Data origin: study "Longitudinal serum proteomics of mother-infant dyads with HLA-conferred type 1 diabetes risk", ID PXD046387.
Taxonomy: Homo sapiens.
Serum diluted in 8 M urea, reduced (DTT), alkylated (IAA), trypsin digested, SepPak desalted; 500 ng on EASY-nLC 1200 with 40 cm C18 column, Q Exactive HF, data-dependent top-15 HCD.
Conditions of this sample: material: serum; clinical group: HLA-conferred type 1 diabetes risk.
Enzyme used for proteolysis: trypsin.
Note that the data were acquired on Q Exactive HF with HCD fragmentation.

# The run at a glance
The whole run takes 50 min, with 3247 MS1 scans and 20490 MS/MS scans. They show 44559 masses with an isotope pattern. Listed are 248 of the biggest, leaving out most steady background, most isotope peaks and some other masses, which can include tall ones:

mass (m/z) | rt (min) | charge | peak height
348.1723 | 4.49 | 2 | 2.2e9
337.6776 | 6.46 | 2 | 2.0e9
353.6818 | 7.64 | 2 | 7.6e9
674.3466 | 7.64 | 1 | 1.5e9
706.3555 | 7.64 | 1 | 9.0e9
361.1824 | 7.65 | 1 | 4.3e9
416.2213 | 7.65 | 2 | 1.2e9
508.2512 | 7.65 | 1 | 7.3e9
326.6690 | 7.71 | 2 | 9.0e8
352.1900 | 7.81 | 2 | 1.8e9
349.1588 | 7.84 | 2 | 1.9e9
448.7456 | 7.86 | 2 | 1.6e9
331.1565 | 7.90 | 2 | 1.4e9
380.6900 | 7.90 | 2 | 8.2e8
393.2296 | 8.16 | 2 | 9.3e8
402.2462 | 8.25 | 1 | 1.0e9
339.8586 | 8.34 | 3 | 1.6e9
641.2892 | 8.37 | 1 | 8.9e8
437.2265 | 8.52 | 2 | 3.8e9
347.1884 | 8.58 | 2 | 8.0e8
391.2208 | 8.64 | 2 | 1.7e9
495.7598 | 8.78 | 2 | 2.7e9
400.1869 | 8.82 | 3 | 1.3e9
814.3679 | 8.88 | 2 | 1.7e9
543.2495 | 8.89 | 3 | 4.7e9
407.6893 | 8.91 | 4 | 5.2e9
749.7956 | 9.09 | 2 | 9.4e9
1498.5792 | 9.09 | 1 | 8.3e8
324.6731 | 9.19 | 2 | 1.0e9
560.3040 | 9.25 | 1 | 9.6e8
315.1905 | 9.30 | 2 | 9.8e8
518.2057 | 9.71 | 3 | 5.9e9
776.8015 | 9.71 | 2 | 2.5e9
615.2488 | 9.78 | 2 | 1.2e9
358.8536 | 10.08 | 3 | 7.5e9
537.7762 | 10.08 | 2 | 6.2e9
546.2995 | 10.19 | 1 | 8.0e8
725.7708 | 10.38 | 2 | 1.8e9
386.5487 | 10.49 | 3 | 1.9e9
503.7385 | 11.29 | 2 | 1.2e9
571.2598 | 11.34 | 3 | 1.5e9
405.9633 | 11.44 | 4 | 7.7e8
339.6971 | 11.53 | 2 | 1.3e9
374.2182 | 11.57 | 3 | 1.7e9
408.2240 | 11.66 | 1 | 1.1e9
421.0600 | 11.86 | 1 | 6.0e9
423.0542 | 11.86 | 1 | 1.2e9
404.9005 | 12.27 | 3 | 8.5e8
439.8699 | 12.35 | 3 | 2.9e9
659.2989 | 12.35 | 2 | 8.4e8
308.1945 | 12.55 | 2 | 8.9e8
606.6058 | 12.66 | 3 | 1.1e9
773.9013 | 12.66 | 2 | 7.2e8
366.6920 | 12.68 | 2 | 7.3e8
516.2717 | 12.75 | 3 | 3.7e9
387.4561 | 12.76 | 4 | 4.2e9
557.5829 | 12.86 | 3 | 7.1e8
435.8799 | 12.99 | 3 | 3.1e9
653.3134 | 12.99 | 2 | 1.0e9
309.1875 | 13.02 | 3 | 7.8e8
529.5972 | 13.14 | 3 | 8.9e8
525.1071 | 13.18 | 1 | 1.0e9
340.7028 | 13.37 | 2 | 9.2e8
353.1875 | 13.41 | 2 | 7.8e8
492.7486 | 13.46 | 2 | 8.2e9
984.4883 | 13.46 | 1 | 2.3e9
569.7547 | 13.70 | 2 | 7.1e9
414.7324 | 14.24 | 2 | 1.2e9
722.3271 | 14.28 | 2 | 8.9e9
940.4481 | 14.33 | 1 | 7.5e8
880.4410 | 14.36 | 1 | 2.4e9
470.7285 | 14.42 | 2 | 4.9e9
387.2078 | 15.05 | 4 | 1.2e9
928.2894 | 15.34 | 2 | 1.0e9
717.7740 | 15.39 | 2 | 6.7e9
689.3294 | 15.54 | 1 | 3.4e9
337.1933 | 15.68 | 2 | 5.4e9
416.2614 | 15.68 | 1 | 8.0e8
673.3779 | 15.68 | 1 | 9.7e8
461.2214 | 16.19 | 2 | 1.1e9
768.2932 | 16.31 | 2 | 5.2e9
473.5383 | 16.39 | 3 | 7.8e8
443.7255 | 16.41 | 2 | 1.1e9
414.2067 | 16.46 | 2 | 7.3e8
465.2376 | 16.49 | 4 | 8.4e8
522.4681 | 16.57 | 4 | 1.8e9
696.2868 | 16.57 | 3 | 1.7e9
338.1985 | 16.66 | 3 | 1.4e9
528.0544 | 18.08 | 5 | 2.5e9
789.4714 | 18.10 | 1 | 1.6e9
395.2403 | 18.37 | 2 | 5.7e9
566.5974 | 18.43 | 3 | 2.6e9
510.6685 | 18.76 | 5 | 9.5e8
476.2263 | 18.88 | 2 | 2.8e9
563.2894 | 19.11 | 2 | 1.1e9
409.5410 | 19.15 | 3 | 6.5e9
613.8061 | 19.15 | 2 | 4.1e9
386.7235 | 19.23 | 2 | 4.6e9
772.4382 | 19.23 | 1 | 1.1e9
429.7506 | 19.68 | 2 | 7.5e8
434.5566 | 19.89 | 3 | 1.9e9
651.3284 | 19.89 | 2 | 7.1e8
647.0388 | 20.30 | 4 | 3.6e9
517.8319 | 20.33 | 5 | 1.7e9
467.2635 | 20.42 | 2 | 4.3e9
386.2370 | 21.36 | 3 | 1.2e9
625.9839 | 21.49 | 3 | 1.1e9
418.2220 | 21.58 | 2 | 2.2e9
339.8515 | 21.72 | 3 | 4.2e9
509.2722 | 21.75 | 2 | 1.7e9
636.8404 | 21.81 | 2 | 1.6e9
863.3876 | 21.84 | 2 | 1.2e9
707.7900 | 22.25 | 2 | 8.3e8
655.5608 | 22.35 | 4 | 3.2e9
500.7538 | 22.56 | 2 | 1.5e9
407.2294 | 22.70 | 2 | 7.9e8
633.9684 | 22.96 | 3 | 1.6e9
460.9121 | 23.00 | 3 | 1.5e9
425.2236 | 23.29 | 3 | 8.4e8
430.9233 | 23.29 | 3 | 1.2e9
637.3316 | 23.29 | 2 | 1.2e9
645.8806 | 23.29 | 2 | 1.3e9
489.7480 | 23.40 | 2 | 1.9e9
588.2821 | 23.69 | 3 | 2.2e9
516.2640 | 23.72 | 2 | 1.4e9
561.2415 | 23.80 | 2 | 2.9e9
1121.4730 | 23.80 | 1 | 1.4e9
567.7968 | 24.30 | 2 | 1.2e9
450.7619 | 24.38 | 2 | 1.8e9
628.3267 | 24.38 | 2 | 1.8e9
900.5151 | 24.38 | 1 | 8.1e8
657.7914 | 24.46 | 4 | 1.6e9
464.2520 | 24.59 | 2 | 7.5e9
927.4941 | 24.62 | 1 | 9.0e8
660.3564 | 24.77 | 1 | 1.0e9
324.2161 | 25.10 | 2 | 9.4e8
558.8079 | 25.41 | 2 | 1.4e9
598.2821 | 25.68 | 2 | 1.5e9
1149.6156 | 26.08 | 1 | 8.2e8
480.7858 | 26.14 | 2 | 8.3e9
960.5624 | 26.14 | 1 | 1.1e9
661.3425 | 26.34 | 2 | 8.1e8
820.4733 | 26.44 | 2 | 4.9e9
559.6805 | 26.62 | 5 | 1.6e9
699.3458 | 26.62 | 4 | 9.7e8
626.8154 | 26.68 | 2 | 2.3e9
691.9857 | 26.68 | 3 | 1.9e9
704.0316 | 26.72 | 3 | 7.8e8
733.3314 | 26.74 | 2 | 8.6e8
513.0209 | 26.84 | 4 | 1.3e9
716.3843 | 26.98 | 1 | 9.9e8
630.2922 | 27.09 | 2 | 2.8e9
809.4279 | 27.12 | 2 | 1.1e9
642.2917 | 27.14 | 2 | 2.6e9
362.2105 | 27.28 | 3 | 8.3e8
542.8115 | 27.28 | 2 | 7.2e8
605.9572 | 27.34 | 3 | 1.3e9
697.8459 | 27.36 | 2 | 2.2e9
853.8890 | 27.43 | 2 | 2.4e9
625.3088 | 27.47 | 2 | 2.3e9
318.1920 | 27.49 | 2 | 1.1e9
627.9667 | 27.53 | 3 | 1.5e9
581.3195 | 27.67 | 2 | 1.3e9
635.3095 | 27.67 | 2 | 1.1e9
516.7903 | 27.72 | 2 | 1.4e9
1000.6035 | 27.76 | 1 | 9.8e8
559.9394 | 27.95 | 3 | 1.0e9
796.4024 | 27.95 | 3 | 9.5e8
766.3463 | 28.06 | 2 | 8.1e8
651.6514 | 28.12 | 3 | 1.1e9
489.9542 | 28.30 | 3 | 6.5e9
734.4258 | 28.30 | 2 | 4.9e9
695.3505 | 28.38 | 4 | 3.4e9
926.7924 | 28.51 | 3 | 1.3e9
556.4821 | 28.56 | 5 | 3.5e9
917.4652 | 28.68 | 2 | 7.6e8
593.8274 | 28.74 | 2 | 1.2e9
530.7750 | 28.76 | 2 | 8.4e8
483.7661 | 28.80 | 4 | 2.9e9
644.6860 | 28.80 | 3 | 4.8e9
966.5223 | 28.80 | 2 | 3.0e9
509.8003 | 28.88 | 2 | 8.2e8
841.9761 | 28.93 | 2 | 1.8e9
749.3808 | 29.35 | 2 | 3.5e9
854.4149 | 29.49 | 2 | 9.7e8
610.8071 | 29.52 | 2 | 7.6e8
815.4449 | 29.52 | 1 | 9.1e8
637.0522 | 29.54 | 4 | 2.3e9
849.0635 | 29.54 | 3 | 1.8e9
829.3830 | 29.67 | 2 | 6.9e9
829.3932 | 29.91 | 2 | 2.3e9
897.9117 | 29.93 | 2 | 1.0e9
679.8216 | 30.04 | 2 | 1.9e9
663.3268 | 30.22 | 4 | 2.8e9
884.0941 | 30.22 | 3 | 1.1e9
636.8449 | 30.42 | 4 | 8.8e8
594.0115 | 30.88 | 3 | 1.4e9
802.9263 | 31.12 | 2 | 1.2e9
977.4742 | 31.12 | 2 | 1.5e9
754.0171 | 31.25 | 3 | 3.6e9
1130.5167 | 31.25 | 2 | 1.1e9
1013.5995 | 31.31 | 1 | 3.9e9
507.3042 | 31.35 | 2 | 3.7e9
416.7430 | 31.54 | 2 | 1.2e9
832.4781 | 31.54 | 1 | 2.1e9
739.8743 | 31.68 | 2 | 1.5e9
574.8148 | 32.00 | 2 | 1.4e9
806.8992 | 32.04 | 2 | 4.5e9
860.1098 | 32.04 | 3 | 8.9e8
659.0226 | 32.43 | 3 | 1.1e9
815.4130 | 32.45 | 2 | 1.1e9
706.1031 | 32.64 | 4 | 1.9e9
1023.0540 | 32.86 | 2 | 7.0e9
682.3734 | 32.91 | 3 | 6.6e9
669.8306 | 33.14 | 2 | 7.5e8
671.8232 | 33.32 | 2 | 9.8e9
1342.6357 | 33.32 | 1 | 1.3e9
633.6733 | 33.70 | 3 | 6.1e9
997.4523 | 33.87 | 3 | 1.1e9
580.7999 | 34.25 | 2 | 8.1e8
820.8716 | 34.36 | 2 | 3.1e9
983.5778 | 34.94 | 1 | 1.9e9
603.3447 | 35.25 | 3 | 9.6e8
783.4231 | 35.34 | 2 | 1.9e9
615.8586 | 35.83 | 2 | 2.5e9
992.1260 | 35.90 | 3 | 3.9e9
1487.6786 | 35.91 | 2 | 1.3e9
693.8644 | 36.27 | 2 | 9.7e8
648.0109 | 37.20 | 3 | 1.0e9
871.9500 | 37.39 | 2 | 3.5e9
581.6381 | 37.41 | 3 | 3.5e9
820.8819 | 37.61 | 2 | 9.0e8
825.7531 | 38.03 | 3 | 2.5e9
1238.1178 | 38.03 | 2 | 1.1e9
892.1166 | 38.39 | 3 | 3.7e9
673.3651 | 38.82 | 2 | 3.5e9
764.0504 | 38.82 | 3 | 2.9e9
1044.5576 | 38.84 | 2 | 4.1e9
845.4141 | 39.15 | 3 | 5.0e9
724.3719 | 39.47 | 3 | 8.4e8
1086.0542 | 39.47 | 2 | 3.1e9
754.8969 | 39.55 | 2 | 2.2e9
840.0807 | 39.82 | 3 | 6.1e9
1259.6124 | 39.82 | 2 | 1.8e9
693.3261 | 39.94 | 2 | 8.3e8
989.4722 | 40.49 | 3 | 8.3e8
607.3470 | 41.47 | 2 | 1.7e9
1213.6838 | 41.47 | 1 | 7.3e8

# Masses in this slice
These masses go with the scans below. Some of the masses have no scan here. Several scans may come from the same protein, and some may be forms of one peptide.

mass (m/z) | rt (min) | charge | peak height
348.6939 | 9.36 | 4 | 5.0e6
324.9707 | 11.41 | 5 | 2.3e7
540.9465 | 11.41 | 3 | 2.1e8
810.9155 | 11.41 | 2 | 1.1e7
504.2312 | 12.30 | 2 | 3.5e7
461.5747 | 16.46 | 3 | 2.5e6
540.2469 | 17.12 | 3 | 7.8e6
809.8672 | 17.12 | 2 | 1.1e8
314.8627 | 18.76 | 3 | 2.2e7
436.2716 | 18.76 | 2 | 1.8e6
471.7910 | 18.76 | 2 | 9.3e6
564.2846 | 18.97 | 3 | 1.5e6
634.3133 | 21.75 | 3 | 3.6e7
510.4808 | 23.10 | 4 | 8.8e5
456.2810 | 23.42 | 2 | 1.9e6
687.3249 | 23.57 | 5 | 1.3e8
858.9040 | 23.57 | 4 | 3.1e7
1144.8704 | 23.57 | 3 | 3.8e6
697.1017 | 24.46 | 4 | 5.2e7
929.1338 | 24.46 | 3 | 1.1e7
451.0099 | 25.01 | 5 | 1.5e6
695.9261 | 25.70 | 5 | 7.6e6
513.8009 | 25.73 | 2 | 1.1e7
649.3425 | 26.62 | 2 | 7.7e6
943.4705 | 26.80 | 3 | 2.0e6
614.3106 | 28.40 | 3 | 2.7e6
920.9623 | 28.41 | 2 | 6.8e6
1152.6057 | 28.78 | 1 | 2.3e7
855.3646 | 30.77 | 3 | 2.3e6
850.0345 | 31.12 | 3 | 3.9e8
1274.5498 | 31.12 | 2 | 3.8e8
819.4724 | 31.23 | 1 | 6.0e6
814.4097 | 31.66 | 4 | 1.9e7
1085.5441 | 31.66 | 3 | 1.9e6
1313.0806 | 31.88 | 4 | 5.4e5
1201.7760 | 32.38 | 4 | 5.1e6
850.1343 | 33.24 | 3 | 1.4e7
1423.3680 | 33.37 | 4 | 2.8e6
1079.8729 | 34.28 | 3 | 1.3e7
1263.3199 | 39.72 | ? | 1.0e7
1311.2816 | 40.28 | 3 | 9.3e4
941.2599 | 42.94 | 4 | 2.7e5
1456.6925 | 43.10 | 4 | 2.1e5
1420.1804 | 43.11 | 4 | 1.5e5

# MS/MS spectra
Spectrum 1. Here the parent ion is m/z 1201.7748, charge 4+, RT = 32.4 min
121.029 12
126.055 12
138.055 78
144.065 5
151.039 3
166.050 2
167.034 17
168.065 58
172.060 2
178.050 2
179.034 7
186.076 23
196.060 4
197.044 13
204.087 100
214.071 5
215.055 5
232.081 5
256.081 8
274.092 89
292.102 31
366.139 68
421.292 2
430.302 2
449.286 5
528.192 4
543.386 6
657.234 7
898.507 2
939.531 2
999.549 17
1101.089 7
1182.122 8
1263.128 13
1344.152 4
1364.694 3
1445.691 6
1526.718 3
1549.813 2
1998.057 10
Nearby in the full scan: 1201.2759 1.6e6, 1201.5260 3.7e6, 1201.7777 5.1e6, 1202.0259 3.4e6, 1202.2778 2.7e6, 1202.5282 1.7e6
Leading candidate: VVLHPN[Glycan:HexNAc5Hex6Fuc1NeuAc3]YSQVDIGLIK via the M+2 peak (confidence 0.90)
From: Haptoglobin (HP, P00738)
Peak assignments: 138.06 HexNAc fragment | 144.07 HexNAc fragment | 168.07 HexNAc-2H2O | 186.08 HexNAc-H2O | 204.09 HexNAc | 274.09 NeuAc-H2O | 292.10 NeuAc | 366.14 HexHexNAc | 421.29 a4 | 430.30 y4 | 449.29 b4 | 528.19 Hex2HexNAc | 543.39 y5 | 657.23 HexHexNAcNeuAc | 999.55 Y1 2+ | 1101.09 Y2 2+ | 1182.12 Y3 2+ | 1263.13 Y4 2+ | 1344.15 Y5 2+ | 1998.06 Y1

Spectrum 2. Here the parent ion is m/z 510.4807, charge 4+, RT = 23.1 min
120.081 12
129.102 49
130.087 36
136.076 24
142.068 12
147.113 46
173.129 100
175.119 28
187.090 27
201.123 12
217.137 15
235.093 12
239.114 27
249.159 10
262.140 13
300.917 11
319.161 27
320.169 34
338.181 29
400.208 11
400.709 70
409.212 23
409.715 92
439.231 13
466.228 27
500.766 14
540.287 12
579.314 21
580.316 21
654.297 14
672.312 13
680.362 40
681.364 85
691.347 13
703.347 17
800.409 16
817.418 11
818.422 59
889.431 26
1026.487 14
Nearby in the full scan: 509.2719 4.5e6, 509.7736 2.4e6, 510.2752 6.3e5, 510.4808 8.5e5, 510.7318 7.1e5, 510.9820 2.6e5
Leading candidate: MMLQDQEHHWYLHDR (confidence 0.90)
From: Kallistatin (SERPINA4, P29622)
Peak assignments: 136.08 imm(Y) | 175.12 y1 | 235.09 a2 | 540.29 y4 | 703.35 y5 | 889.43 y6 | 1026.49 y7

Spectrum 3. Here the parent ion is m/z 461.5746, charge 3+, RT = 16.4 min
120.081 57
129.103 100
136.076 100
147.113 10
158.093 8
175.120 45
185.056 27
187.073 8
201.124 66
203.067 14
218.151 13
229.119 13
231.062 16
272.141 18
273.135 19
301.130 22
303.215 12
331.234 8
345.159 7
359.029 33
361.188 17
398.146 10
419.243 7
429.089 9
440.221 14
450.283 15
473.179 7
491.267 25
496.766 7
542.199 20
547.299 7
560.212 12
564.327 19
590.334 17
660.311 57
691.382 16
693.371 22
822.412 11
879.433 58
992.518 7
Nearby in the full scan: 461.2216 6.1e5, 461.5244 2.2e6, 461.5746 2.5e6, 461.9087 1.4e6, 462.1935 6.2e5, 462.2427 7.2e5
Leading candidate: KK[Carbamyl]EYVMGLESR (confidence 0.70); K[Carbamyl]KEYVMGLESR (confidence 0.05)
The doubt is over which residue is modified.
From: CREB/ATF bZIP transcription factor (CREBZF, Q9NS37), if the peptide is right
Peak assignments, taking the likeliest candidate: 136.08 imm(Y) | 158.09 y1-NH3 | 175.12 y1 | 440.22 b7 2+ | 496.77 b8 2+ | 691.38 b5 | 822.41 b6 | 879.43 b7 | 992.52 b8

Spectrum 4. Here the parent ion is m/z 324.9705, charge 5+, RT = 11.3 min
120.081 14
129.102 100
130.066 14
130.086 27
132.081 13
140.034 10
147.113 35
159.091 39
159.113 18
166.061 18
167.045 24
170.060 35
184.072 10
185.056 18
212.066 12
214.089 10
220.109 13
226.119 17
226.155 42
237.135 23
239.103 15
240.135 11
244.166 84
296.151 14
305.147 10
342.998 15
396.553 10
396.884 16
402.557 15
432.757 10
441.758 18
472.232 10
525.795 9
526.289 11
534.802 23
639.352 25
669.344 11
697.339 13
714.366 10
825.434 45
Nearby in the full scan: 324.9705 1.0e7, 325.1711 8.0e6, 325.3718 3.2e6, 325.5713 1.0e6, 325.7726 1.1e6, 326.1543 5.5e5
Leading candidate: DNSVHWERPQKPK (confidence 0.90)
From: Alpha-2-macroglobulin (A2M, P01023)
Peak assignments: 129.10 y1-H2O | 130.09 y1-NH3 | 147.11 y1 | 159.09 imm(W) | 212.07 b2-H2O | 226.16 y2-H2O | 244.17 y2 | 402.56 y9 3+ | 432.76 y7-H2O 2+ | 441.76 y7 2+ | 472.23 internal-WER | 525.80 y8-H2O 2+ | 526.29 y8-NH3 2+ | 534.80 y8 2+

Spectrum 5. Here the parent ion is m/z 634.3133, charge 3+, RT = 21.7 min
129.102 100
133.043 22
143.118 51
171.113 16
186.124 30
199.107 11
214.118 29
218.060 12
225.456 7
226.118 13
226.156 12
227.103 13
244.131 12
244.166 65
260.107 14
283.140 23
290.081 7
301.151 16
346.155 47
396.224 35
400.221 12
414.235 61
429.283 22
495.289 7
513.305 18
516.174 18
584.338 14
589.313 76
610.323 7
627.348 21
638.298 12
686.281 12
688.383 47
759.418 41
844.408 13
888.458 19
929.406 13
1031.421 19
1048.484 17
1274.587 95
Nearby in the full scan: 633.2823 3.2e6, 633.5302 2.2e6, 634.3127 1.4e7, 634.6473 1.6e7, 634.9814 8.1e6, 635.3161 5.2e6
Leading candidate: [Carbamyl]-AVGDKLPEC[Carbamidomethyl]EAVC[Carbamidomethyl]GKPK (confidence 0.80)
From: Haptoglobin (HP, P00738) (or a close relative), if the peptide is right
Peak assignments: 129.10 y1-H2O | 133.04 imm(C(cam)) | 143.12 internal-AV-CO | 171.11 internal-AV | 186.12 a2 | 199.11 internal-PE-CO | 214.12 b2 | 218.06 internal-C[Carbamidomethyl]G | 226.16 y2-H2O | 227.10 internal-PE | 244.13 internal-DK | 244.17 y2 | 260.11 internal-VC[Carbamidomethyl] | 290.08 internal-EC[Carbamidomethyl] | 301.15 internal-GDK | 346.16 internal-C[Carbamidomethyl]GK | 400.22 internal-VGDK | 414.24 internal-GDKL | 429.28 y4 | 516.17 internal-PEC[Carbamidomethyl]E | 589.31 y5 | 610.32 b6-NH3 | 627.35 b6 | 686.28 internal-PEC[Carbamidomethyl]EAV | 688.38 y6 | 759.42 y7 | 844.41 y15 2+ | 888.46 y8 | 1048.48 y9 | 1274.59 y11

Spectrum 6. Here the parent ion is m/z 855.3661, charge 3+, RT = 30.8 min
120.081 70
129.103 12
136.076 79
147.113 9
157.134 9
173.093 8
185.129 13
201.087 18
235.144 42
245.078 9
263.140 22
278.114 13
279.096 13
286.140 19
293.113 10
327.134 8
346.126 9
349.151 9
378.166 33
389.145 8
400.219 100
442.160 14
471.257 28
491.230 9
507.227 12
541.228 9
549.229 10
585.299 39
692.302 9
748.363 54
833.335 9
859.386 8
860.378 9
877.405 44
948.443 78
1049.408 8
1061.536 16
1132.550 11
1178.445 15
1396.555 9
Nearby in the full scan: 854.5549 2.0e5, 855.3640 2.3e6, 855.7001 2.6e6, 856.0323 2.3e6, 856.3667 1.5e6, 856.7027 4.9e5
Leading candidate: VYDYYETDEFAIAEYNAP[Oxidation]C[Carbamidomethyl]SK (confidence 0.65)
From: Alpha-2-macroglobulin (A2M, P01023), if the peptide is right
Peak assignments: 120.08 imm(F) | 129.10 y1-H2O | 136.08 imm(Y) | 147.11 y1 | 235.14 a2 | 263.14 b2 | 346.13 internal-ETD | 349.15 internal-YNA | 378.17 b3 | 442.16 internal-YDY | 507.23 y4 | 541.23 b4 | 692.30 y6 | 833.34 b6 | 1049.41 b8 | 1178.45 b9 | 1396.56 b11

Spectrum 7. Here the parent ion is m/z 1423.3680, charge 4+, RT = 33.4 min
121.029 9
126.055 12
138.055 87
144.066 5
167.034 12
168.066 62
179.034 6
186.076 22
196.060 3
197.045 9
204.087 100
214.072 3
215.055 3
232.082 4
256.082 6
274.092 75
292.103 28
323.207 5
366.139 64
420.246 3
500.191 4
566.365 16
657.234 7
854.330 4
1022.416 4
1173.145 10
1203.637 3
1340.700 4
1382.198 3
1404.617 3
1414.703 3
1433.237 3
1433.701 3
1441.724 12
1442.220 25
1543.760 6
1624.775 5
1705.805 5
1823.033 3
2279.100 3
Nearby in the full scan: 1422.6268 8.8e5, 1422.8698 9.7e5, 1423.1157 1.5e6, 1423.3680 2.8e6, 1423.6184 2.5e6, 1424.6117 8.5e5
Leading candidate: none found

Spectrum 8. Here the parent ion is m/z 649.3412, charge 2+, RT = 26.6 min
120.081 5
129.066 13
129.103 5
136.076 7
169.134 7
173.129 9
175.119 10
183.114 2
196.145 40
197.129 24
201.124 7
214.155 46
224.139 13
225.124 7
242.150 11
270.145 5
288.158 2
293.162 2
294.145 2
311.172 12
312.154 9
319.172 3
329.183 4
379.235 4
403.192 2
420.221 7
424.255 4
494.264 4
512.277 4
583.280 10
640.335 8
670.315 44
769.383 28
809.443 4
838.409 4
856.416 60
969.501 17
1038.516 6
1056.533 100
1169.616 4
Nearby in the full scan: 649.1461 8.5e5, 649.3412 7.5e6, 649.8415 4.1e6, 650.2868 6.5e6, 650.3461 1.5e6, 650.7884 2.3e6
Leading candidate: QISLSVSYTGSR (confidence 0.99)
From: Alpha-2-macroglobulin (A2M, P01023)
Peak assignments: 136.08 imm(Y) | 173.13 internal-IS-CO | 175.12 y1 | 183.11 internal-IS-H2O | 201.12 internal-IS | 214.16 a2 | 224.14 b2-H2O | 225.12 b2-NH3 | 242.15 b2 | 270.15 internal-SLS-H2O | 288.16 internal-SLS | 311.17 b3-H2O | 312.15 b3-NH3 | 319.17 y3 | 329.18 b3 | 403.19 y4-NH3 | 420.22 y4 | 424.26 b4-H2O | 583.28 y5 | 640.34 parent-H2O 2+ | 670.32 y6 | 769.38 y7 | 838.41 y8-H2O | 856.42 y8 | 969.50 y9 | 1038.52 y10-H2O | 1056.53 y10 | 1169.62 y11

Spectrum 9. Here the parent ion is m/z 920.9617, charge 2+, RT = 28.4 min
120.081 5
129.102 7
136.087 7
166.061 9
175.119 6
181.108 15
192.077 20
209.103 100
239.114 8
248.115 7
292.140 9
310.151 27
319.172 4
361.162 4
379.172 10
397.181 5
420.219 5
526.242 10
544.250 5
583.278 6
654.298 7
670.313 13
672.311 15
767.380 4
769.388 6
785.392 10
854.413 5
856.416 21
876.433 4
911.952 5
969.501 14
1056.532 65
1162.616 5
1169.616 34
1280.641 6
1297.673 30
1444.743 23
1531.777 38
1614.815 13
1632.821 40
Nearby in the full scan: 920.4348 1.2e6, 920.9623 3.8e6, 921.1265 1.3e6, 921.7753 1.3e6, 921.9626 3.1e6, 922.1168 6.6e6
Compared with scan 8, this peptide measures about 543.24 Da heavier. Recurring here: scan 8's y4, y5, y6, y7, y8, y9, y10 and y11. Shifted by that mass: scan 8's b2 to 785.39 (b7 here).
Leading candidate: AHTSFQISLSVSYTGSR (confidence 0.99)
From: Alpha-2-macroglobulin (A2M, P01023)
Peak assignments: 120.08 imm(F) | 175.12 y1 | 181.11 a2 | 209.10 b2 | 239.11 internal-HT | 292.14 b3-H2O | 310.15 b3 | 319.17 y3 | 379.17 b4-H2O | 397.18 b4 | 420.22 y4 | 526.24 b5-H2O | 544.25 b5 | 583.28 y5 | 654.30 b6-H2O | 670.31 y6 | 672.31 b6 | 767.38 b7-H2O | 769.39 y7 | 785.39 b7 | 854.41 b8-H2O | 856.42 y8 | 876.43 y16-H2O 2+ | 911.95 parent-H2O 2+ | 969.50 y9 | 1056.53 y10 | 1169.62 y11 | 1280.64 y12-NH3 | 1297.67 y12 | 1444.74 y13 | 1531.78 y14 | 1614.82 y15-H2O | 1632.82 y15

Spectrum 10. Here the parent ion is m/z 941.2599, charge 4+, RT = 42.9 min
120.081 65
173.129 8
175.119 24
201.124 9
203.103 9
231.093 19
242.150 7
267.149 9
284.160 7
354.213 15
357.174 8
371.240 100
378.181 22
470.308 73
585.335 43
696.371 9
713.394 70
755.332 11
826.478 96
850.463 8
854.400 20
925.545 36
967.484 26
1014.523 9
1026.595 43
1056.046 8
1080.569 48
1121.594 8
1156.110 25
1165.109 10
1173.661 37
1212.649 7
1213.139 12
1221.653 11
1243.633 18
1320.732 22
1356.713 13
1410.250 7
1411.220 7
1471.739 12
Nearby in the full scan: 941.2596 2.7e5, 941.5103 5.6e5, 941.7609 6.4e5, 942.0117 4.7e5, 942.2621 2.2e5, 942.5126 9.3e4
Leading candidate: TEVSSNHVLIYLDKVSNQTLSLFFTVLQDVPVR (confidence 0.99)
From: Alpha-2-macroglobulin (A2M, P01023)
Peak assignments: 120.08 imm(F) | 173.13 internal-LS-CO | 175.12 y1 | 201.12 internal-LS | 203.10 a2 | 242.15 internal-LQ | 354.21 y3-NH3 | 357.17 internal-LQD | 371.24 y3 | 470.31 y4 | 585.34 y5 | 696.37 y6-NH3 | 713.39 y6 | 755.33 b7 | 826.48 y7 | 854.40 b8 | 925.55 y8 | 967.48 b9 | 1014.52 b18 2+ | 1026.60 y9 | 1056.05 b19-H2O 2+ | 1080.57 b10 | 1121.59 b20 2+ | 1156.11 b21-H2O 2+ | 1165.11 b21 2+ | 1173.66 y10 | 1212.65 b22-H2O 2+ | 1213.14 b22-NH3 2+ | 1221.65 b22 2+ | 1243.63 b11 | 1320.73 y11 | 1356.71 b12 | 1471.74 b13

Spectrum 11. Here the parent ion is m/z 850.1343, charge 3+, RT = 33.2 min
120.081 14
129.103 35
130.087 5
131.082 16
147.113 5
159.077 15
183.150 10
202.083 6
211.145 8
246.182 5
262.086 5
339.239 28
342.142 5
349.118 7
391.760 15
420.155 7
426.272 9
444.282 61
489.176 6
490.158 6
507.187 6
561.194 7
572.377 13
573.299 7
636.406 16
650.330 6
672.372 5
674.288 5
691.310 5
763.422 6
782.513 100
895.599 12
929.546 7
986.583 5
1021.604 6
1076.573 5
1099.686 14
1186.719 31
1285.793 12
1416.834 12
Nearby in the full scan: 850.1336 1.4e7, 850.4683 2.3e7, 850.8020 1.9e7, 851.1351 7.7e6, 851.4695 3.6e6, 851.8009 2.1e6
Leading candidate: SASNM[Oxidation]AIVDVKMVSGFIPLKPTVK (confidence 0.99)
From: Alpha-2-macroglobulin (A2M, P01023)
Peak assignments: 120.08 imm(F) | 129.10 y1-H2O | 130.09 y1-NH3 | 131.08 a2 | 147.11 y1 | 159.08 b2 | 183.15 internal-IP-CO | 202.08 internal-SN | 211.15 internal-IP | 246.18 y2 | 262.09 internal-NM[Oxidation] | 339.24 internal-PLK | 342.14 b4-H2O | 349.12 internal-SNM[Oxidation] | 391.76 y7 2+ | 420.16 internal-ASNM[Oxidation] | 426.27 y4-H2O | 444.28 y4 | 489.18 b5-H2O | 490.16 b5-NH3 | 507.19 b5 | 561.19 b6-NH3 | 572.38 y5 | 636.41 internal-PLKPTV | 674.29 b7-NH3 | 691.31 b7 | 782.51 y7 | 895.60 y8 | 929.55 y17 2+ | 1021.60 y19 2+ | 1099.69 y10 | 1186.72 y11 | 1285.79 y12 | 1416.83 y13

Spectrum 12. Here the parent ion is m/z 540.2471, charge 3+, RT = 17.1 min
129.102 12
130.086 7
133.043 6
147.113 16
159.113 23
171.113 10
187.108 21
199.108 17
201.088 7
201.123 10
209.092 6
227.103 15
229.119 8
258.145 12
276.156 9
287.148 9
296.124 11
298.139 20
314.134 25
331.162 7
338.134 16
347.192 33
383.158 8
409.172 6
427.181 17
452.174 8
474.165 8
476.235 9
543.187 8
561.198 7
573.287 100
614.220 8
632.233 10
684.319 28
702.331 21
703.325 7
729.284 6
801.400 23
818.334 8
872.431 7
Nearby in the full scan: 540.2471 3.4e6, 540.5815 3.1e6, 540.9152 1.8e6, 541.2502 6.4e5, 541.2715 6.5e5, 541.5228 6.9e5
Leading candidate: VSPTDC[Carbamidomethyl]SAVEPEAEK (confidence 0.99)
From: Histidine-rich glycoprotein (HRG, P04196)
Peak assignments: 129.10 y1-H2O | 130.09 y1-NH3 | 133.04 imm(C(cam)) | 147.11 y1 | 159.11 a2 | 171.11 internal-AV | 187.11 b2 | 199.11 internal-PT | 201.09 internal-EA | 201.12 internal-VE-CO | 209.09 internal-EP-H2O | 227.10 internal-EP | 229.12 internal-VE | 258.15 y2-H2O | 276.16 y2 | 287.15 y5 2+ | 296.12 internal-PTD-H2O | 298.14 internal-PEA | 314.13 internal-PTD | 347.19 y3 | 427.18 internal-EPEA | 474.17 internal-PTDC[Carbamidomethyl] | 476.24 y4 | 561.20 internal-PTDC[Carbamidomethyl]S | 573.29 y5 | 632.23 internal-PTDC[Carbamidomethyl]SA | 684.32 y6-H2O | 702.33 y6 | 729.28 b7-H2O | 801.40 y7 | 818.33 b8 | 872.43 y8

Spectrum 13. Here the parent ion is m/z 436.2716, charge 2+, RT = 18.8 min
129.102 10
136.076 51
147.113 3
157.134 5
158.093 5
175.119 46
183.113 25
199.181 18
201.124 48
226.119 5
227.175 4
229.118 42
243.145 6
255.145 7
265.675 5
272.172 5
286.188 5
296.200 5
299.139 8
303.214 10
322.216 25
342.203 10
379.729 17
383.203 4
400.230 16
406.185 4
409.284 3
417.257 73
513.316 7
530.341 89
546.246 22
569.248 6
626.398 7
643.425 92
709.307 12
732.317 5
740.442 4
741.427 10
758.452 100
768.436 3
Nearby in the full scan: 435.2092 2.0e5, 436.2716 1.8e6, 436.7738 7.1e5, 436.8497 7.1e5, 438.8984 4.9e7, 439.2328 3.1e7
Leading candidate: LDLINKR (confidence 0.99)
From: Histidine-rich glycoprotein (HRG, P04196)
Peak assignments: 158.09 y1-NH3 | 175.12 y1 | 199.18 internal-LI-CO | 201.12 a2 | 227.18 internal-LI | 229.12 b2 | 243.15 internal-NK | 265.68 y4 2+ | 286.19 y2-NH3 | 303.21 y2 | 322.22 y5 2+ | 342.20 b3 | 379.73 y6 2+ | 400.23 y3-NH3 | 417.26 y3 | 513.32 y4-NH3 | 530.34 y4 | 626.40 y5-NH3 | 643.43 y5 | 740.44 y6-H2O | 741.43 y6-NH3 | 758.45 y6

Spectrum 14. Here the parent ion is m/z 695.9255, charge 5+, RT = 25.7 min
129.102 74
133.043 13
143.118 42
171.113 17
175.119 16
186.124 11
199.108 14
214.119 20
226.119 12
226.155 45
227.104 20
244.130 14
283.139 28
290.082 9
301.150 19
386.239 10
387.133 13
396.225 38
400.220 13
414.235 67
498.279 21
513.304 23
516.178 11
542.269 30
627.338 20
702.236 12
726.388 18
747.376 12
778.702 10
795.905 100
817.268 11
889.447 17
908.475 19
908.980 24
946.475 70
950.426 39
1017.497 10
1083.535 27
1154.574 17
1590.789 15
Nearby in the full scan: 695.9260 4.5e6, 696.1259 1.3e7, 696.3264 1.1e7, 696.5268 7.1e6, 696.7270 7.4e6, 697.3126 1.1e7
Leading candidate: [Carbamyl]-AVGDKLPEC[Carbamidomethyl]EADDGC[Carbamidomethyl]PKPPEIAHGYVEHSVR (confidence 0.25)
From: Haptoglobin (HP, P00738), if the peptide is right
Peak assignments: 133.04 imm(C(cam)) | 175.12 y1 | 186.12 a2 | 199.11 internal-PE-CO | 214.12 b2 | 226.16 internal-PK | 227.10 internal-PE | 244.13 internal-DK | 290.08 internal-EC[Carbamidomethyl] | 301.15 internal-GDK | 387.13 internal-PEC[Carbamidomethyl] | 400.22 internal-VGDK | 414.24 internal-GDKL | 498.28 y4 | 516.18 internal-PEC[Carbamidomethyl]E | 542.27 y9 2+ | 627.34 b6 | 702.24 internal-PEC[Carbamidomethyl]EAD | 726.39 y6 | 747.38 y13 2+ | 778.70 y21 3+ | 795.91 y14 2+ | 889.45 y7 | 908.48 y16 2+ | 908.98 y16 2+ 13C | 946.48 y8 | 950.43 b26 3+ | 1083.54 y9 | 1154.57 y10 | 1590.79 y14

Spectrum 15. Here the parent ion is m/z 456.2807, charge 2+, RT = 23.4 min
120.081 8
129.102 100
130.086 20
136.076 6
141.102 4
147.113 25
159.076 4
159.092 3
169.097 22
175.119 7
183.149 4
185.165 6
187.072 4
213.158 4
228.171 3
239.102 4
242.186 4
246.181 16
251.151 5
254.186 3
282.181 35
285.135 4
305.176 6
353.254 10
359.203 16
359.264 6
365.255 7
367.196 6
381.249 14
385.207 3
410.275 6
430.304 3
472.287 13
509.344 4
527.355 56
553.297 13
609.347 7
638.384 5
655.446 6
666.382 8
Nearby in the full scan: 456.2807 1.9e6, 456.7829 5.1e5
Leading candidate: [Formyl]-DLKPAIVK (confidence 0.85)
From: Alpha-2-macroglobulin (A2M, P01023) (or a close relative)
Peak assignments: 129.10 y1-H2O | 130.09 y1-NH3 | 147.11 y1 | 228.17 y2-H2O | 239.10 b2-H2O | 246.18 y2 | 282.18 internal-PAI | 359.26 y3 | 367.20 b3-H2O | 381.25 internal-PAIV | 385.21 b3 | 410.28 internal-LKPA | 430.30 y4 | 527.36 y5 | 553.30 b5 | 638.38 a6 | 655.45 y6 | 666.38 b6

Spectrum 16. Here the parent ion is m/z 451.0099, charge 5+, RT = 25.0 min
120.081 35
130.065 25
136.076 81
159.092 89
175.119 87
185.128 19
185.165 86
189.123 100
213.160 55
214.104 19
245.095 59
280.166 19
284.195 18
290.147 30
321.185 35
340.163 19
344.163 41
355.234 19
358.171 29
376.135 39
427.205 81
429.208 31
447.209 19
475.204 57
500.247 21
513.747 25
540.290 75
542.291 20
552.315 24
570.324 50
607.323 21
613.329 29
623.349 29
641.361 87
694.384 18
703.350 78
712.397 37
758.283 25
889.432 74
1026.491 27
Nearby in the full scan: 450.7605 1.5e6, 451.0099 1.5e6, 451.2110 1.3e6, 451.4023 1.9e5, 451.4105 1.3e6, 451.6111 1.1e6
Against scan 2, this peptide measures about 212.12 Da heavier. Recurring here: that scan's y1, y4, y5, y6 and y7.
Leading candidate: VPM[Oxidation]MLQDQEHHWYLHDR (confidence 0.80); VPMM[Oxidation]LQDQEHHWYLHDR (confidence 0.20)
The doubt is over which residue is modified.
From: Kallistatin (SERPINA4, P29622)
Peak assignments, taking the likeliest candidate: 136.08 imm(Y) | 159.09 imm(W) | 175.12 y1 | 214.10 y3 2+ | 245.10 internal-PM[Oxidation] | 280.17 b3-CH4SO | 290.15 y2 | 344.16 b3 | 376.14 internal-PM[Oxidation]M | 427.21 y3 | 447.21 a4 | 475.20 b4 | 513.75 y7 2+ | 540.29 y4 | 703.35 y5 | 889.43 y6 | 1026.49 y7

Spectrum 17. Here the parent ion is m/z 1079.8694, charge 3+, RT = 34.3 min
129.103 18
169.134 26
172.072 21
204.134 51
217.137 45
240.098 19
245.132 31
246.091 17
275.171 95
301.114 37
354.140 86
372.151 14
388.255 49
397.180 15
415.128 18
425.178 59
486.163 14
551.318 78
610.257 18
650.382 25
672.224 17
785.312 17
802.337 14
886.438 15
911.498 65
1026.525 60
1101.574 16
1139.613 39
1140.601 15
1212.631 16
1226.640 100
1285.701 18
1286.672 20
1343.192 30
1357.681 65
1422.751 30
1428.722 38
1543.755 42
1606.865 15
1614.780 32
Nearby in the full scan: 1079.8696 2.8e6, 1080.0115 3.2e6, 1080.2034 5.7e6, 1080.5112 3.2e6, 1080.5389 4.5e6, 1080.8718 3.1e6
Leading candidate: [Gln->pyro-Glu]-QQNAQGGFSSTQDTVVALHALSKYGAATFTR (confidence 0.90)
From: Alpha-2-macroglobulin (A2M, P01023)
Peak assignments: 240.10 b2 | 354.14 b3 | 397.18 a4 | 425.18 b4 | 610.26 b6 | 886.44 y8 | 1101.57 y10 | 1212.63 y23 2+ | 1285.70 y12 | 1343.19 y26 2+ | 1357.68 b27 2+ | 1422.75 y13 | 1606.87 y15
Likely also present: IMNGEADAMSLDGGFVYIAGK, 2+, precursor 1080.01. Ions: 204.13 y2 | 245.13 b2 | 275.17 y3 | 388.26 y4 | 551.32 y5 | 802.34 b8 | 911.50 y9 | 1026.53 y10 | 1139.61 y11 | 1226.64 y12 | 1428.72 y14 | 1543.76 y15 | 1614.78 y16

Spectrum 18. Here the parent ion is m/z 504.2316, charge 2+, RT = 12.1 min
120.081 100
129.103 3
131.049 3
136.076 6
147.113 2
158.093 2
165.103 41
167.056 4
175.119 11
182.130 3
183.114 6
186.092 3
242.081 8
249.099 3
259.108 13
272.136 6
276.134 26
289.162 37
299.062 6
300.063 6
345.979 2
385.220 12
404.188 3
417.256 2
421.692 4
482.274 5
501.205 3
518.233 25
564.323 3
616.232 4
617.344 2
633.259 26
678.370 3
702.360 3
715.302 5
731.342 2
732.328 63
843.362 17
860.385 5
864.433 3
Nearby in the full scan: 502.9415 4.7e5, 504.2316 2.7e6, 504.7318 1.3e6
Leading candidate: FQVDNN[Deamidated]NR (confidence 0.99)
From: Alpha-2-macroglobulin (A2M, P01023)
Peak assignments: 120.08 imm(F) | 158.09 y1-NH3 | 175.12 y1 | 259.11 b2-NH3 | 272.14 y2-NH3 | 276.13 b2 | 289.16 y2 | 404.19 y3 | 421.69 y7-H2O 2+ | 501.21 y4-NH3 | 518.23 y4 | 616.23 y5-NH3 | 633.26 y5 | 715.30 y6-NH3 | 732.33 y6 | 843.36 y7-NH3 | 860.39 y7

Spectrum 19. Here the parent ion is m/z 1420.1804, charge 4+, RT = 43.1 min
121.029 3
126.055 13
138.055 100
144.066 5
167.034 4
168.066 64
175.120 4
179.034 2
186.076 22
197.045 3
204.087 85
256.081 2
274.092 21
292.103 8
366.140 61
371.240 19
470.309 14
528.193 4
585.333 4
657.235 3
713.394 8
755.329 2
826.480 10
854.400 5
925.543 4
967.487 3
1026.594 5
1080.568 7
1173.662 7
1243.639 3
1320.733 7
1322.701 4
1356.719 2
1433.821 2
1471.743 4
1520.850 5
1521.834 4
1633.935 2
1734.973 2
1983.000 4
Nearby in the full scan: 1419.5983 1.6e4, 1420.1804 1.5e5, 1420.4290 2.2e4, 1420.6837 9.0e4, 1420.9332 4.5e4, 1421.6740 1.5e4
Leading candidate: no peptide assigned

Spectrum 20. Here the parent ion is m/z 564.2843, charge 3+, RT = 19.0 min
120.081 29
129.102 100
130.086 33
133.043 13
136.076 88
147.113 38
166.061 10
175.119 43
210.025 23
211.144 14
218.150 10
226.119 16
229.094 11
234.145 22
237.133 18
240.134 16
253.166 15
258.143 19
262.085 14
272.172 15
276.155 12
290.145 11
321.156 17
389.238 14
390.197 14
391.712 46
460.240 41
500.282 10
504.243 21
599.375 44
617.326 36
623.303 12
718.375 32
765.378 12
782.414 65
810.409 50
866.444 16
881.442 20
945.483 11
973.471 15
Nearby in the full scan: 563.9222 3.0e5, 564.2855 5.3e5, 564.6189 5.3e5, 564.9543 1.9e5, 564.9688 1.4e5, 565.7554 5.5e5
Leading candidate: LRTEGD[Dehydrated]GVYTLNNEK (confidence 0.80)
From: Haptoglobin (HP, P00738), if the peptide is right
Peak assignments: 129.10 y1-H2O | 130.09 y1-NH3 | 136.08 imm(Y) | 147.11 y1 | 253.17 b2-NH3 | 258.14 y2-H2O | 276.16 y2 | 390.20 y3 | 500.28 b4 | 504.24 y4 | 617.33 y5 | 718.38 y6 | 782.41 a8 | 810.41 b8 | 881.44 y7 | 945.48 a9 | 973.47 b9

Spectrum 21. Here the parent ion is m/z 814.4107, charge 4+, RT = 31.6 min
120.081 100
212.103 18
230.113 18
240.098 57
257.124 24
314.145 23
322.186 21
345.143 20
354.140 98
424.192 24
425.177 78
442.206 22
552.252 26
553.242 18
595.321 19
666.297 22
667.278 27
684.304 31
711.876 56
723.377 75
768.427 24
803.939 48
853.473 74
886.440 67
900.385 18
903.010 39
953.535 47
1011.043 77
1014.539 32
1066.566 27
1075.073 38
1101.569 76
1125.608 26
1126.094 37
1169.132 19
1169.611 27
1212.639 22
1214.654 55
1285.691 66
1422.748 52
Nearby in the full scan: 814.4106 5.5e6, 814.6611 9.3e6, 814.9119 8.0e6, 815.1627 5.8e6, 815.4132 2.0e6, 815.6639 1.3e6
Relative to scan 17, this peptide measures about 17.03 Da heavier. Shared peaks include that scan's y8, y10, y12, y13 and y23 2+. Moved by the same mass: scan 17's b2 to 257.12, b4 to 442.21.
Leading candidate: QQNAQGGFSSTQDTVVALHALSKYGAATFTR (confidence 0.99)
From: Alpha-2-macroglobulin (A2M, P01023)
Peak assignments: 120.08 imm(F) | 212.10 internal-TQ-H2O | 230.11 internal-TQ | 240.10 b2-NH3 | 257.12 b2 | 314.15 internal-QNA | 322.19 internal-ALH | 345.14 internal-TQD | 354.14 b3-NH3 | 424.19 b4-H2O | 425.18 b4-NH3 | 442.21 b4 | 552.25 b5-H2O | 553.24 b5-NH3 | 595.32 y5 | 666.30 b7-H2O | 667.28 b7-NH3 | 684.30 b7 | 711.88 y13 2+ | 723.38 y7 | 768.43 y14 2+ | 803.94 y15 2+ | 853.47 y16 2+ | 886.44 y8 | 900.39 b9-H2O | 903.01 y17 2+ | 953.54 y18 2+ | 1011.04 y19 2+ | 1014.54 y9 | 1066.57 y20-NH3 2+ | 1075.07 y20 2+ | 1101.57 y10 | 1125.61 y21 2+ | 1212.64 y23 2+ | 1214.65 y11 | 1285.69 y12 | 1422.75 y13

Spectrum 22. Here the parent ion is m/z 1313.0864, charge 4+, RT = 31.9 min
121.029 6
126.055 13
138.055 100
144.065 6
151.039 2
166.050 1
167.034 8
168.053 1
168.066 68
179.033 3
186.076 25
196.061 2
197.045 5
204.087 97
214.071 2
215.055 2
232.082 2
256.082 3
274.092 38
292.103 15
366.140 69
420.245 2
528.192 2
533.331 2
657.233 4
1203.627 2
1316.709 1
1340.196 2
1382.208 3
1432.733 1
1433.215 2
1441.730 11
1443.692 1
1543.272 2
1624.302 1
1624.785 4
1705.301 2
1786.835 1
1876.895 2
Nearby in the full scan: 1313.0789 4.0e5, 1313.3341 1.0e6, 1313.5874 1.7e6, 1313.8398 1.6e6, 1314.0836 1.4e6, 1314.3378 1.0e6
Leading candidate: not identified

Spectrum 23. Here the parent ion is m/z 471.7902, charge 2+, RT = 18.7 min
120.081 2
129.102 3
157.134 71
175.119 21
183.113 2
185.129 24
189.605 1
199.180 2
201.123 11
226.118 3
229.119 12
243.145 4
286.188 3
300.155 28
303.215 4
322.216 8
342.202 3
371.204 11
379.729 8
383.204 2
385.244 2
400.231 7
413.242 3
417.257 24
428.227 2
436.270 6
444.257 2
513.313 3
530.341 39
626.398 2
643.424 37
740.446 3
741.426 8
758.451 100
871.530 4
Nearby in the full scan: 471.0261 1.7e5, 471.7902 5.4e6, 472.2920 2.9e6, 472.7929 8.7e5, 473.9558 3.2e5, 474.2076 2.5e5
Relative to scan 13, this peptide measures about 71.04 Da heavier. The two peak together, so the shorter may have broken off the longer in the ion source. Recurring here: scan 13's y1, y2, y3, y4, y5, y5 2+, y6 and y6 2+. Shifted by that mass: that scan's b2 to 300.16 (b3 here), b3 to 413.24 (b4 here).
Leading candidate: ALDLINKR (confidence 0.99)
From: Histidine-rich glycoprotein (HRG, P04196)
Peak assignments: 157.13 a2 | 175.12 y1 | 185.13 b2 | 201.12 internal-LD-CO | 229.12 internal-LD | 243.15 internal-NK | 286.19 y2-NH3 | 300.16 b3 | 303.22 y2 | 322.22 y5 2+ | 342.20 internal-LDL | 379.73 y6 2+ | 385.24 a4 | 400.23 y3-NH3 | 413.24 b4 | 417.26 y3 | 436.27 y7 2+ | 513.31 y4-NH3 | 530.34 y4 | 626.40 y5-NH3 | 643.42 y5 | 740.45 y6-H2O | 741.43 y6-NH3 | 758.45 y6 | 871.53 y7

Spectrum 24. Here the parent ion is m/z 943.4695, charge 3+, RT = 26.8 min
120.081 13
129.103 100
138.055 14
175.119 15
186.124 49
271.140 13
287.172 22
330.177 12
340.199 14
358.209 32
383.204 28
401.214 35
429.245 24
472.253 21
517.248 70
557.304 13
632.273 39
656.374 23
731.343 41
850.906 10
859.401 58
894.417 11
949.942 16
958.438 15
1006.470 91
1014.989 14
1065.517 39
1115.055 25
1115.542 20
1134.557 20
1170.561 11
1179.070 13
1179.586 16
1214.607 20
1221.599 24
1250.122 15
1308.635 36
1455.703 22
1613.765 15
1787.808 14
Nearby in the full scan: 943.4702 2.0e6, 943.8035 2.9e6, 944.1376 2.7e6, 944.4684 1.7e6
Leading candidate: TGK[Carbamyl]AAQVTIQSSGTFSSKFQVDNNNR (confidence 0.75); [Carbamyl]-TGKAAQVTIQSSGTFSSKFQVDNNNR (confidence 0.10)
The doubt is over which residue is modified.
From: Alpha-2-macroglobulin (A2M, P01023)
Peak assignments, taking the likeliest candidate: 120.08 imm(F) | 175.12 y1 | 271.14 internal-AAQ | 330.18 b3 | 383.20 b4-H2O | 401.21 b4 | 472.25 b5 | 517.25 y4 | 632.27 y5 | 731.34 y6 | 850.91 y15 2+ | 859.40 y7 | 894.42 y16 2+ | 949.94 y17-NH3 2+ | 958.44 y17 2+ | 1006.47 y8 | 1014.99 y18 2+ | 1065.52 y19 2+ | 1115.06 y20 2+ | 1134.56 y9 | 1170.56 y21-NH3 2+ | 1179.07 y21 2+ | 1214.61 y22 2+ | 1221.60 y10 | 1250.12 y23 2+ | 1308.64 y11 | 1455.70 y12 | 1613.77 y14 | 1787.81 y16

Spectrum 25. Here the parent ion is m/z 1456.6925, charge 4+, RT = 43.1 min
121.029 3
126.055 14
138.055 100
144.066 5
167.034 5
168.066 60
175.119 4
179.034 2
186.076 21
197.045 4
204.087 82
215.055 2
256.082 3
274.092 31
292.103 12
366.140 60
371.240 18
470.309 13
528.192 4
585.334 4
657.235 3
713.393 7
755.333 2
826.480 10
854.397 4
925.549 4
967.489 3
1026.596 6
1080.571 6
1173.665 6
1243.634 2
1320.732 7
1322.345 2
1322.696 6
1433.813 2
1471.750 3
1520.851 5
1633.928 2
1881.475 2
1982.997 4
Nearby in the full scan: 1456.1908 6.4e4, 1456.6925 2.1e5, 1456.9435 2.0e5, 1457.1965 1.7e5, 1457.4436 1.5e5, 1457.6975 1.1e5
Leading candidate: no confident match

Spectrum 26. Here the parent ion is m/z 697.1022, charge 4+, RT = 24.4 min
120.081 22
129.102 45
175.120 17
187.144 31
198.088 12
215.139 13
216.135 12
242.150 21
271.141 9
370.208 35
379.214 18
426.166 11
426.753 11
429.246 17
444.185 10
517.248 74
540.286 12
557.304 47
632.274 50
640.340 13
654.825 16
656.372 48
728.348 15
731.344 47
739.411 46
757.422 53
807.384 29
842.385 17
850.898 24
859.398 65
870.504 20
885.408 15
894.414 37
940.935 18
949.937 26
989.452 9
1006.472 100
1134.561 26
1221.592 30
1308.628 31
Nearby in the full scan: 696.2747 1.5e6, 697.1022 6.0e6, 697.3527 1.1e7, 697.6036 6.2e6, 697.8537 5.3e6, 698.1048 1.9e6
Leading candidate: TGKAAQVTIQSSGTFSSKFQVDNNNR (confidence 0.99)
From: Alpha-2-macroglobulin (A2M, P01023)
Peak assignments: 120.08 imm(F) | 175.12 y1 | 187.14 internal-TI-CO | 215.14 internal-TI | 216.14 internal-SK | 242.15 internal-IQ | 271.14 internal-AAQ | 370.21 b8-H2O 2+ | 379.21 b8 2+ | 426.75 b9-H2O 2+ | 429.25 b5 | 517.25 y4 | 540.29 b6-NH3 | 557.30 b6 | 632.27 y5 | 654.83 y11 2+ | 656.37 b7 | 728.35 y12 2+ | 731.34 y6 | 739.41 b8-H2O | 757.42 b8 | 807.38 y14 2+ | 842.39 y7-NH3 | 850.90 y15 2+ | 859.40 y7 | 870.50 b9 | 885.41 y16-H2O 2+ | 894.41 y16 2+ | 949.94 y17-NH3 2+ | 989.45 y8-NH3 | 1006.47 y8 | 1134.56 y9 | 1221.59 y10 | 1308.63 y11

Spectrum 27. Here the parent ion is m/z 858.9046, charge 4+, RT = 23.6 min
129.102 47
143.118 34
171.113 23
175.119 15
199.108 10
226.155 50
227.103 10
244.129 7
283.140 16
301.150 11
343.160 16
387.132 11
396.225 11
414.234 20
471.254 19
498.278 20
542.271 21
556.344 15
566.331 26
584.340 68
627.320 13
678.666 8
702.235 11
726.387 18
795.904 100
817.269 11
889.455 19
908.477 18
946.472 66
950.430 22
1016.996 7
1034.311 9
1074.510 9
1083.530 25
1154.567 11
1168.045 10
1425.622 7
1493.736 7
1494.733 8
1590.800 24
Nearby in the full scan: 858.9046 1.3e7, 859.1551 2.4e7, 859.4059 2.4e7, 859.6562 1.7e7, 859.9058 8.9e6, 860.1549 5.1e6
Leading candidate: AVGDKLPEC[Carbamidomethyl]EADDGC[Carbamidomethyl]PKPPEIAHGYVEHSVR (confidence 0.99)
From: Haptoglobin (HP, P00738)
Peak assignments: 143.12 a2 | 171.11 b2 | 175.12 y1 | 199.11 internal-PE-CO | 226.16 internal-PK | 227.10 internal-PE | 244.13 internal-DK | 301.15 internal-GDK | 343.16 b4 | 387.13 internal-PEC[Carbamidomethyl] | 414.23 internal-GDKL | 471.25 b5 | 498.28 y4 | 542.27 y9 2+ | 556.34 a6 | 566.33 b6-H2O | 584.34 b6 | 627.32 y5 | 702.24 internal-PEC[Carbamidomethyl]EAD | 726.39 y6 | 795.90 y14 2+ | 889.46 y7 | 908.48 y16 2+ | 946.47 y8 | 950.43 y25 3+ | 1017.00 y18 2+ | 1074.51 y19 2+ | 1083.53 y9 | 1154.57 y10 | 1493.74 y13 | 1494.73 y13 13C | 1590.80 y14

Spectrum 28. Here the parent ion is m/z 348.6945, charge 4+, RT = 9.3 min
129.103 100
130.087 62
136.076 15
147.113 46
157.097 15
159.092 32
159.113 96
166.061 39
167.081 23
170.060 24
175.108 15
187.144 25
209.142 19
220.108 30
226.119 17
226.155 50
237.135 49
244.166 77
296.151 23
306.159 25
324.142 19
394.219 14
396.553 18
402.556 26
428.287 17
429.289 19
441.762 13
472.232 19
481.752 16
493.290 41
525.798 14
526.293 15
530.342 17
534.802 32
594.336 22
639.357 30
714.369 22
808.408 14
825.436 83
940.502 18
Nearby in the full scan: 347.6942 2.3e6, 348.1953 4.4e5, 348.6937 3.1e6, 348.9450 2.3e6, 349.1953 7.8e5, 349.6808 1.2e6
Against scan 4, the neutral mass is about 229.07 Da lighter. Shared peaks include that scan's y1, y2, y7 2+, y8 2+ and y9 3+.
Leading candidate: SVHWERPQKPK (confidence 0.99)
From: Alpha-2-macroglobulin (A2M, P01023)
Peak assignments: 129.10 y1-H2O | 130.09 y1-NH3 | 147.11 y1 | 159.09 imm(W) | 159.11 a2 | 226.16 y2-H2O | 244.17 y2 | 306.16 b3-H2O | 402.56 y9 3+ | 441.76 y7 2+ | 472.23 internal-WER | 525.80 y8-H2O 2+ | 526.29 y8-NH3 2+ | 534.80 y8 2+

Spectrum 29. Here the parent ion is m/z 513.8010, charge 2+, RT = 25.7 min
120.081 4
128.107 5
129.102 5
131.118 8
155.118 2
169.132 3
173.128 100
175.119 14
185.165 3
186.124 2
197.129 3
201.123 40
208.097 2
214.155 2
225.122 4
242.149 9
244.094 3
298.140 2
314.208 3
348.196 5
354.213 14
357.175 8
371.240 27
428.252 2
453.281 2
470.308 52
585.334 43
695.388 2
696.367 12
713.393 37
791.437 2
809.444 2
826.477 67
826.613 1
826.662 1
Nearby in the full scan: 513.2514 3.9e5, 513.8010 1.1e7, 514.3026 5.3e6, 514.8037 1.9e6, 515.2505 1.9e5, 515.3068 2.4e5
Relative to scan 10, this peptide measures about 2735.42 Da lighter. Shared peaks include scan 10's y1, y3, y4, y5, y6 and y7.
Leading candidate: TVLQDVPVR (confidence 0.99)
From: Alpha-2-macroglobulin (A2M, P01023)
Peak assignments: 169.13 internal-VP-CO | 173.13 a2 | 175.12 y1 | 197.13 internal-VP | 201.12 b2 | 214.16 internal-LQ-CO | 242.15 internal-LQ | 244.09 internal-QD | 314.21 b3 | 348.20 y6-H2O 2+ | 354.21 y3-NH3 | 357.18 internal-LQD | 371.24 y3 | 453.28 y4-NH3 | 470.31 y4 | 585.33 y5 | 695.39 y6-H2O | 696.37 y6-NH3 | 713.39 y6 | 809.44 y7-NH3 | 826.48 y7

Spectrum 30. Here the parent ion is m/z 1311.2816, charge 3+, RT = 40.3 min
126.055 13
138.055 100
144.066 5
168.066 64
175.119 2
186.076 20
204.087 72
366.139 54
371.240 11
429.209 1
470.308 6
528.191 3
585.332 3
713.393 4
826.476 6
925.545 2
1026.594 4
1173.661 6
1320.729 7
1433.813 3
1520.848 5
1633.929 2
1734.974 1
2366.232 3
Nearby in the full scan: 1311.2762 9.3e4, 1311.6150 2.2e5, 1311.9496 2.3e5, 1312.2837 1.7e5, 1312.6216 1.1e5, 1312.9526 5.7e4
Leading candidate: unassigned

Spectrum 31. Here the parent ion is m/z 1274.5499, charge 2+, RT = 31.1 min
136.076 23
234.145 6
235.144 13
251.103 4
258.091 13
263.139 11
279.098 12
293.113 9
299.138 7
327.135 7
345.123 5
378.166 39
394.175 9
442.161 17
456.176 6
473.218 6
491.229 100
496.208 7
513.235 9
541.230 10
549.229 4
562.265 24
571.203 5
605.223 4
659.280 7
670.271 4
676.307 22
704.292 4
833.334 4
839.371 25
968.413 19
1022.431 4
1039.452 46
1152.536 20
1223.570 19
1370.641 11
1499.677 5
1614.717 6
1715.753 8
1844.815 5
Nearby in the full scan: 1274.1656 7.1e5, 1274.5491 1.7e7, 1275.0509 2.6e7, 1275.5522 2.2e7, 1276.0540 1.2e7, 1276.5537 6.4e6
Leading candidate: VYDYYETDEFAIAEYNAPC[Carbamidomethyl]SK (confidence 0.99)
From: Alpha-2-macroglobulin (A2M, P01023)
Peak assignments: 136.08 imm(Y) | 234.15 y2 | 235.14 a2 | 251.10 internal-YD-CO | 258.09 internal-PC[Carbamidomethyl] | 263.14 b2 | 279.10 internal-YD | 293.11 internal-YE | 299.14 internal-YY-CO | 327.14 internal-YY | 345.12 internal-PC[Carbamidomethyl]S | 378.17 b3 | 394.18 y3 | 442.16 internal-YDY | 456.18 internal-YYE | 473.22 y4-H2O | 491.23 y4 | 513.24 a4 | 541.23 b4 | 562.27 y5 | 571.20 internal-DYYE | 605.22 internal-YDYY | 659.28 y6-NH3 | 676.31 y6 | 704.29 b5 | 833.33 b6 | 839.37 y7 | 968.41 y8 | 1022.43 y9-NH3 | 1039.45 y9 | 1152.54 y10 | 1223.57 y11 | 1370.64 y12 | 1499.68 y13 | 1614.72 y14 | 1715.75 y15 | 1844.82 y16

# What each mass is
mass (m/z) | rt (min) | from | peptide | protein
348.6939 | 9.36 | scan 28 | SVHWERPQKPK | A2M
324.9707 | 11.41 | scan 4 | DNSVHWERPQKPK | A2M
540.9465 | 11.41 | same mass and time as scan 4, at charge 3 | DNSVHWERPQKPK | A2M
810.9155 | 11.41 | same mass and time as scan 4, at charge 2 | DNSVHWERPQKPK | A2M
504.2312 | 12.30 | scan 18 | FQVDNN[Deamidated]NR | A2M
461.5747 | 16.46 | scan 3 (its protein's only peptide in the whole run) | KK[Carbamyl]EYVMGLESR (uncertain) | CREBZF, if the peptide is right (rests on one peptide)
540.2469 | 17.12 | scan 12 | VSPTDC[Carbamidomethyl]SAVEPEAEK | HRG
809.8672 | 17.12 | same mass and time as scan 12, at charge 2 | VSPTDC[Carbamidomethyl]SAVEPEAEK | HRG
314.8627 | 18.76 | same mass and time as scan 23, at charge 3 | ALDLINKR | HRG
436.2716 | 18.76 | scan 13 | LDLINKR | HRG
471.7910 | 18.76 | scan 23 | ALDLINKR | HRG
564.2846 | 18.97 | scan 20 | LRTEGD[Dehydrated]GVYTLNNEK (uncertain) | HP, if the peptide is right
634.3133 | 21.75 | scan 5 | [Carbamyl]-AVGDKLPEC[Carbamidomethyl]EAVC[Carbamidomethyl]GKPK (uncertain) | HP (or a close relative), if the peptide is right
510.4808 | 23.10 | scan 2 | MMLQDQEHHWYLHDR | SERPINA4
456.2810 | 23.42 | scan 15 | [Formyl]-DLKPAIVK | A2M (or a close relative)
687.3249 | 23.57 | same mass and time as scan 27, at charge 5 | AVGDKLPEC[Carbamidomethyl]EADDGC[Carbamidomethyl]PKPPEIAHGYVEHSVR | HP
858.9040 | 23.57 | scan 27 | AVGDKLPEC[Carbamidomethyl]EADDGC[Carbamidomethyl]PKPPEIAHGYVEHSVR | HP
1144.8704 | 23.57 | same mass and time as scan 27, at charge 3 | AVGDKLPEC[Carbamidomethyl]EADDGC[Carbamidomethyl]PKPPEIAHGYVEHSVR | HP
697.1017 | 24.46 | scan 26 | TGKAAQVTIQSSGTFSSKFQVDNNNR | A2M
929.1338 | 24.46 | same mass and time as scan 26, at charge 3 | TGKAAQVTIQSSGTFSSKFQVDNNNR | A2M
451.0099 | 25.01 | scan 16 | VPM[Oxidation]MLQDQEHHWYLHDR (site uncertain) | SERPINA4
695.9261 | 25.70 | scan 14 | [Carbamyl]-AVGDKLPEC[Carbamidomethyl]EADDGC[Carbamidomethyl]PKPPEIAHGYVEHSVR (only a guess) | HP, if the peptide is right
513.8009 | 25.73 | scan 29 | TVLQDVPVR | A2M
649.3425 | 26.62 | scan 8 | QISLSVSYTGSR | A2M
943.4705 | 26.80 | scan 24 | TGK[Carbamyl]AAQVTIQSSGTFSSKFQVDNNNR (site uncertain) | A2M
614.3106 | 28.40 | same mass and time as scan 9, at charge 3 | AHTSFQISLSVSYTGSR | A2M
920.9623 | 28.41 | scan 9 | AHTSFQISLSVSYTGSR | A2M
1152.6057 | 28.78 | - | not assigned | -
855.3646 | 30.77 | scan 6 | VYDYYETDEFAIAEYNAP[Oxidation]C[Carbamidomethyl]SK (uncertain) | A2M, if the peptide is right
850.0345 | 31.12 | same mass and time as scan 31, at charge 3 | VYDYYETDEFAIAEYNAPC[Carbamidomethyl]SK | A2M
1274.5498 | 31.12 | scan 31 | VYDYYETDEFAIAEYNAPC[Carbamidomethyl]SK | A2M
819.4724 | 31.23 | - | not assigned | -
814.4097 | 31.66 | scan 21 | QQNAQGGFSSTQDTVVALHALSKYGAATFTR | A2M
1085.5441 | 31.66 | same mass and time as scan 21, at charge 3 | QQNAQGGFSSTQDTVVALHALSKYGAATFTR | A2M
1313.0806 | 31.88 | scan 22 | not assigned | -
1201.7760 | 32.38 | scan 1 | VVLHPN[Glycan:HexNAc5Hex6Fuc1NeuAc3]YSQVDIGLIK via the M+2 peak | HP
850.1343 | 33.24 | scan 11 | SASNM[Oxidation]AIVDVKMVSGFIPLKPTVK | A2M
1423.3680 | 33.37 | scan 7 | not assigned | -
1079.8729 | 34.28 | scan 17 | [Gln->pyro-Glu]-QQNAQGGFSSTQDTVVALHALSKYGAATFTR | A2M
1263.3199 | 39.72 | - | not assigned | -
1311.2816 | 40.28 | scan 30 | not assigned | -
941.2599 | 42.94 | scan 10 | TEVSSNHVLIYLDKVSNQTLSLFFTVLQDVPVR | A2M
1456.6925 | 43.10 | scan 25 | not assigned | -
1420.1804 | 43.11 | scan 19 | not assigned | -

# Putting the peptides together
- Scans 1 and 27: 2 peptides of Haptoglobin (HP, P00738). These scans cover residues 78-108 and 236-251 of its 406 residues. Scans 5, 14 and 20 may belong here too.
- Scans 2 and 16: 2 peptides of Kallistatin (SERPINA4, P29622). These scans cover residues 243-259 of its 427 residues.
- Scans 4, 8, 9, 10, 11, 15, 17, 18, 21, 24, 26, 28, 29 and 31: 12 peptides of Alpha-2-macroglobulin (A2M, P01023). These scans cover residues 1178-1190, 1241-1297, 1357-1397 and 1408-1469 of its 1474 residues. 1 of the peptides could also come from a close relative. Scan 6 may belong here too.
- Scans 12, 13 and 23: 3 peptides of Histidine-rich glycoprotein (HRG, P04196). These scans cover residues 19-41 of its 525 residues.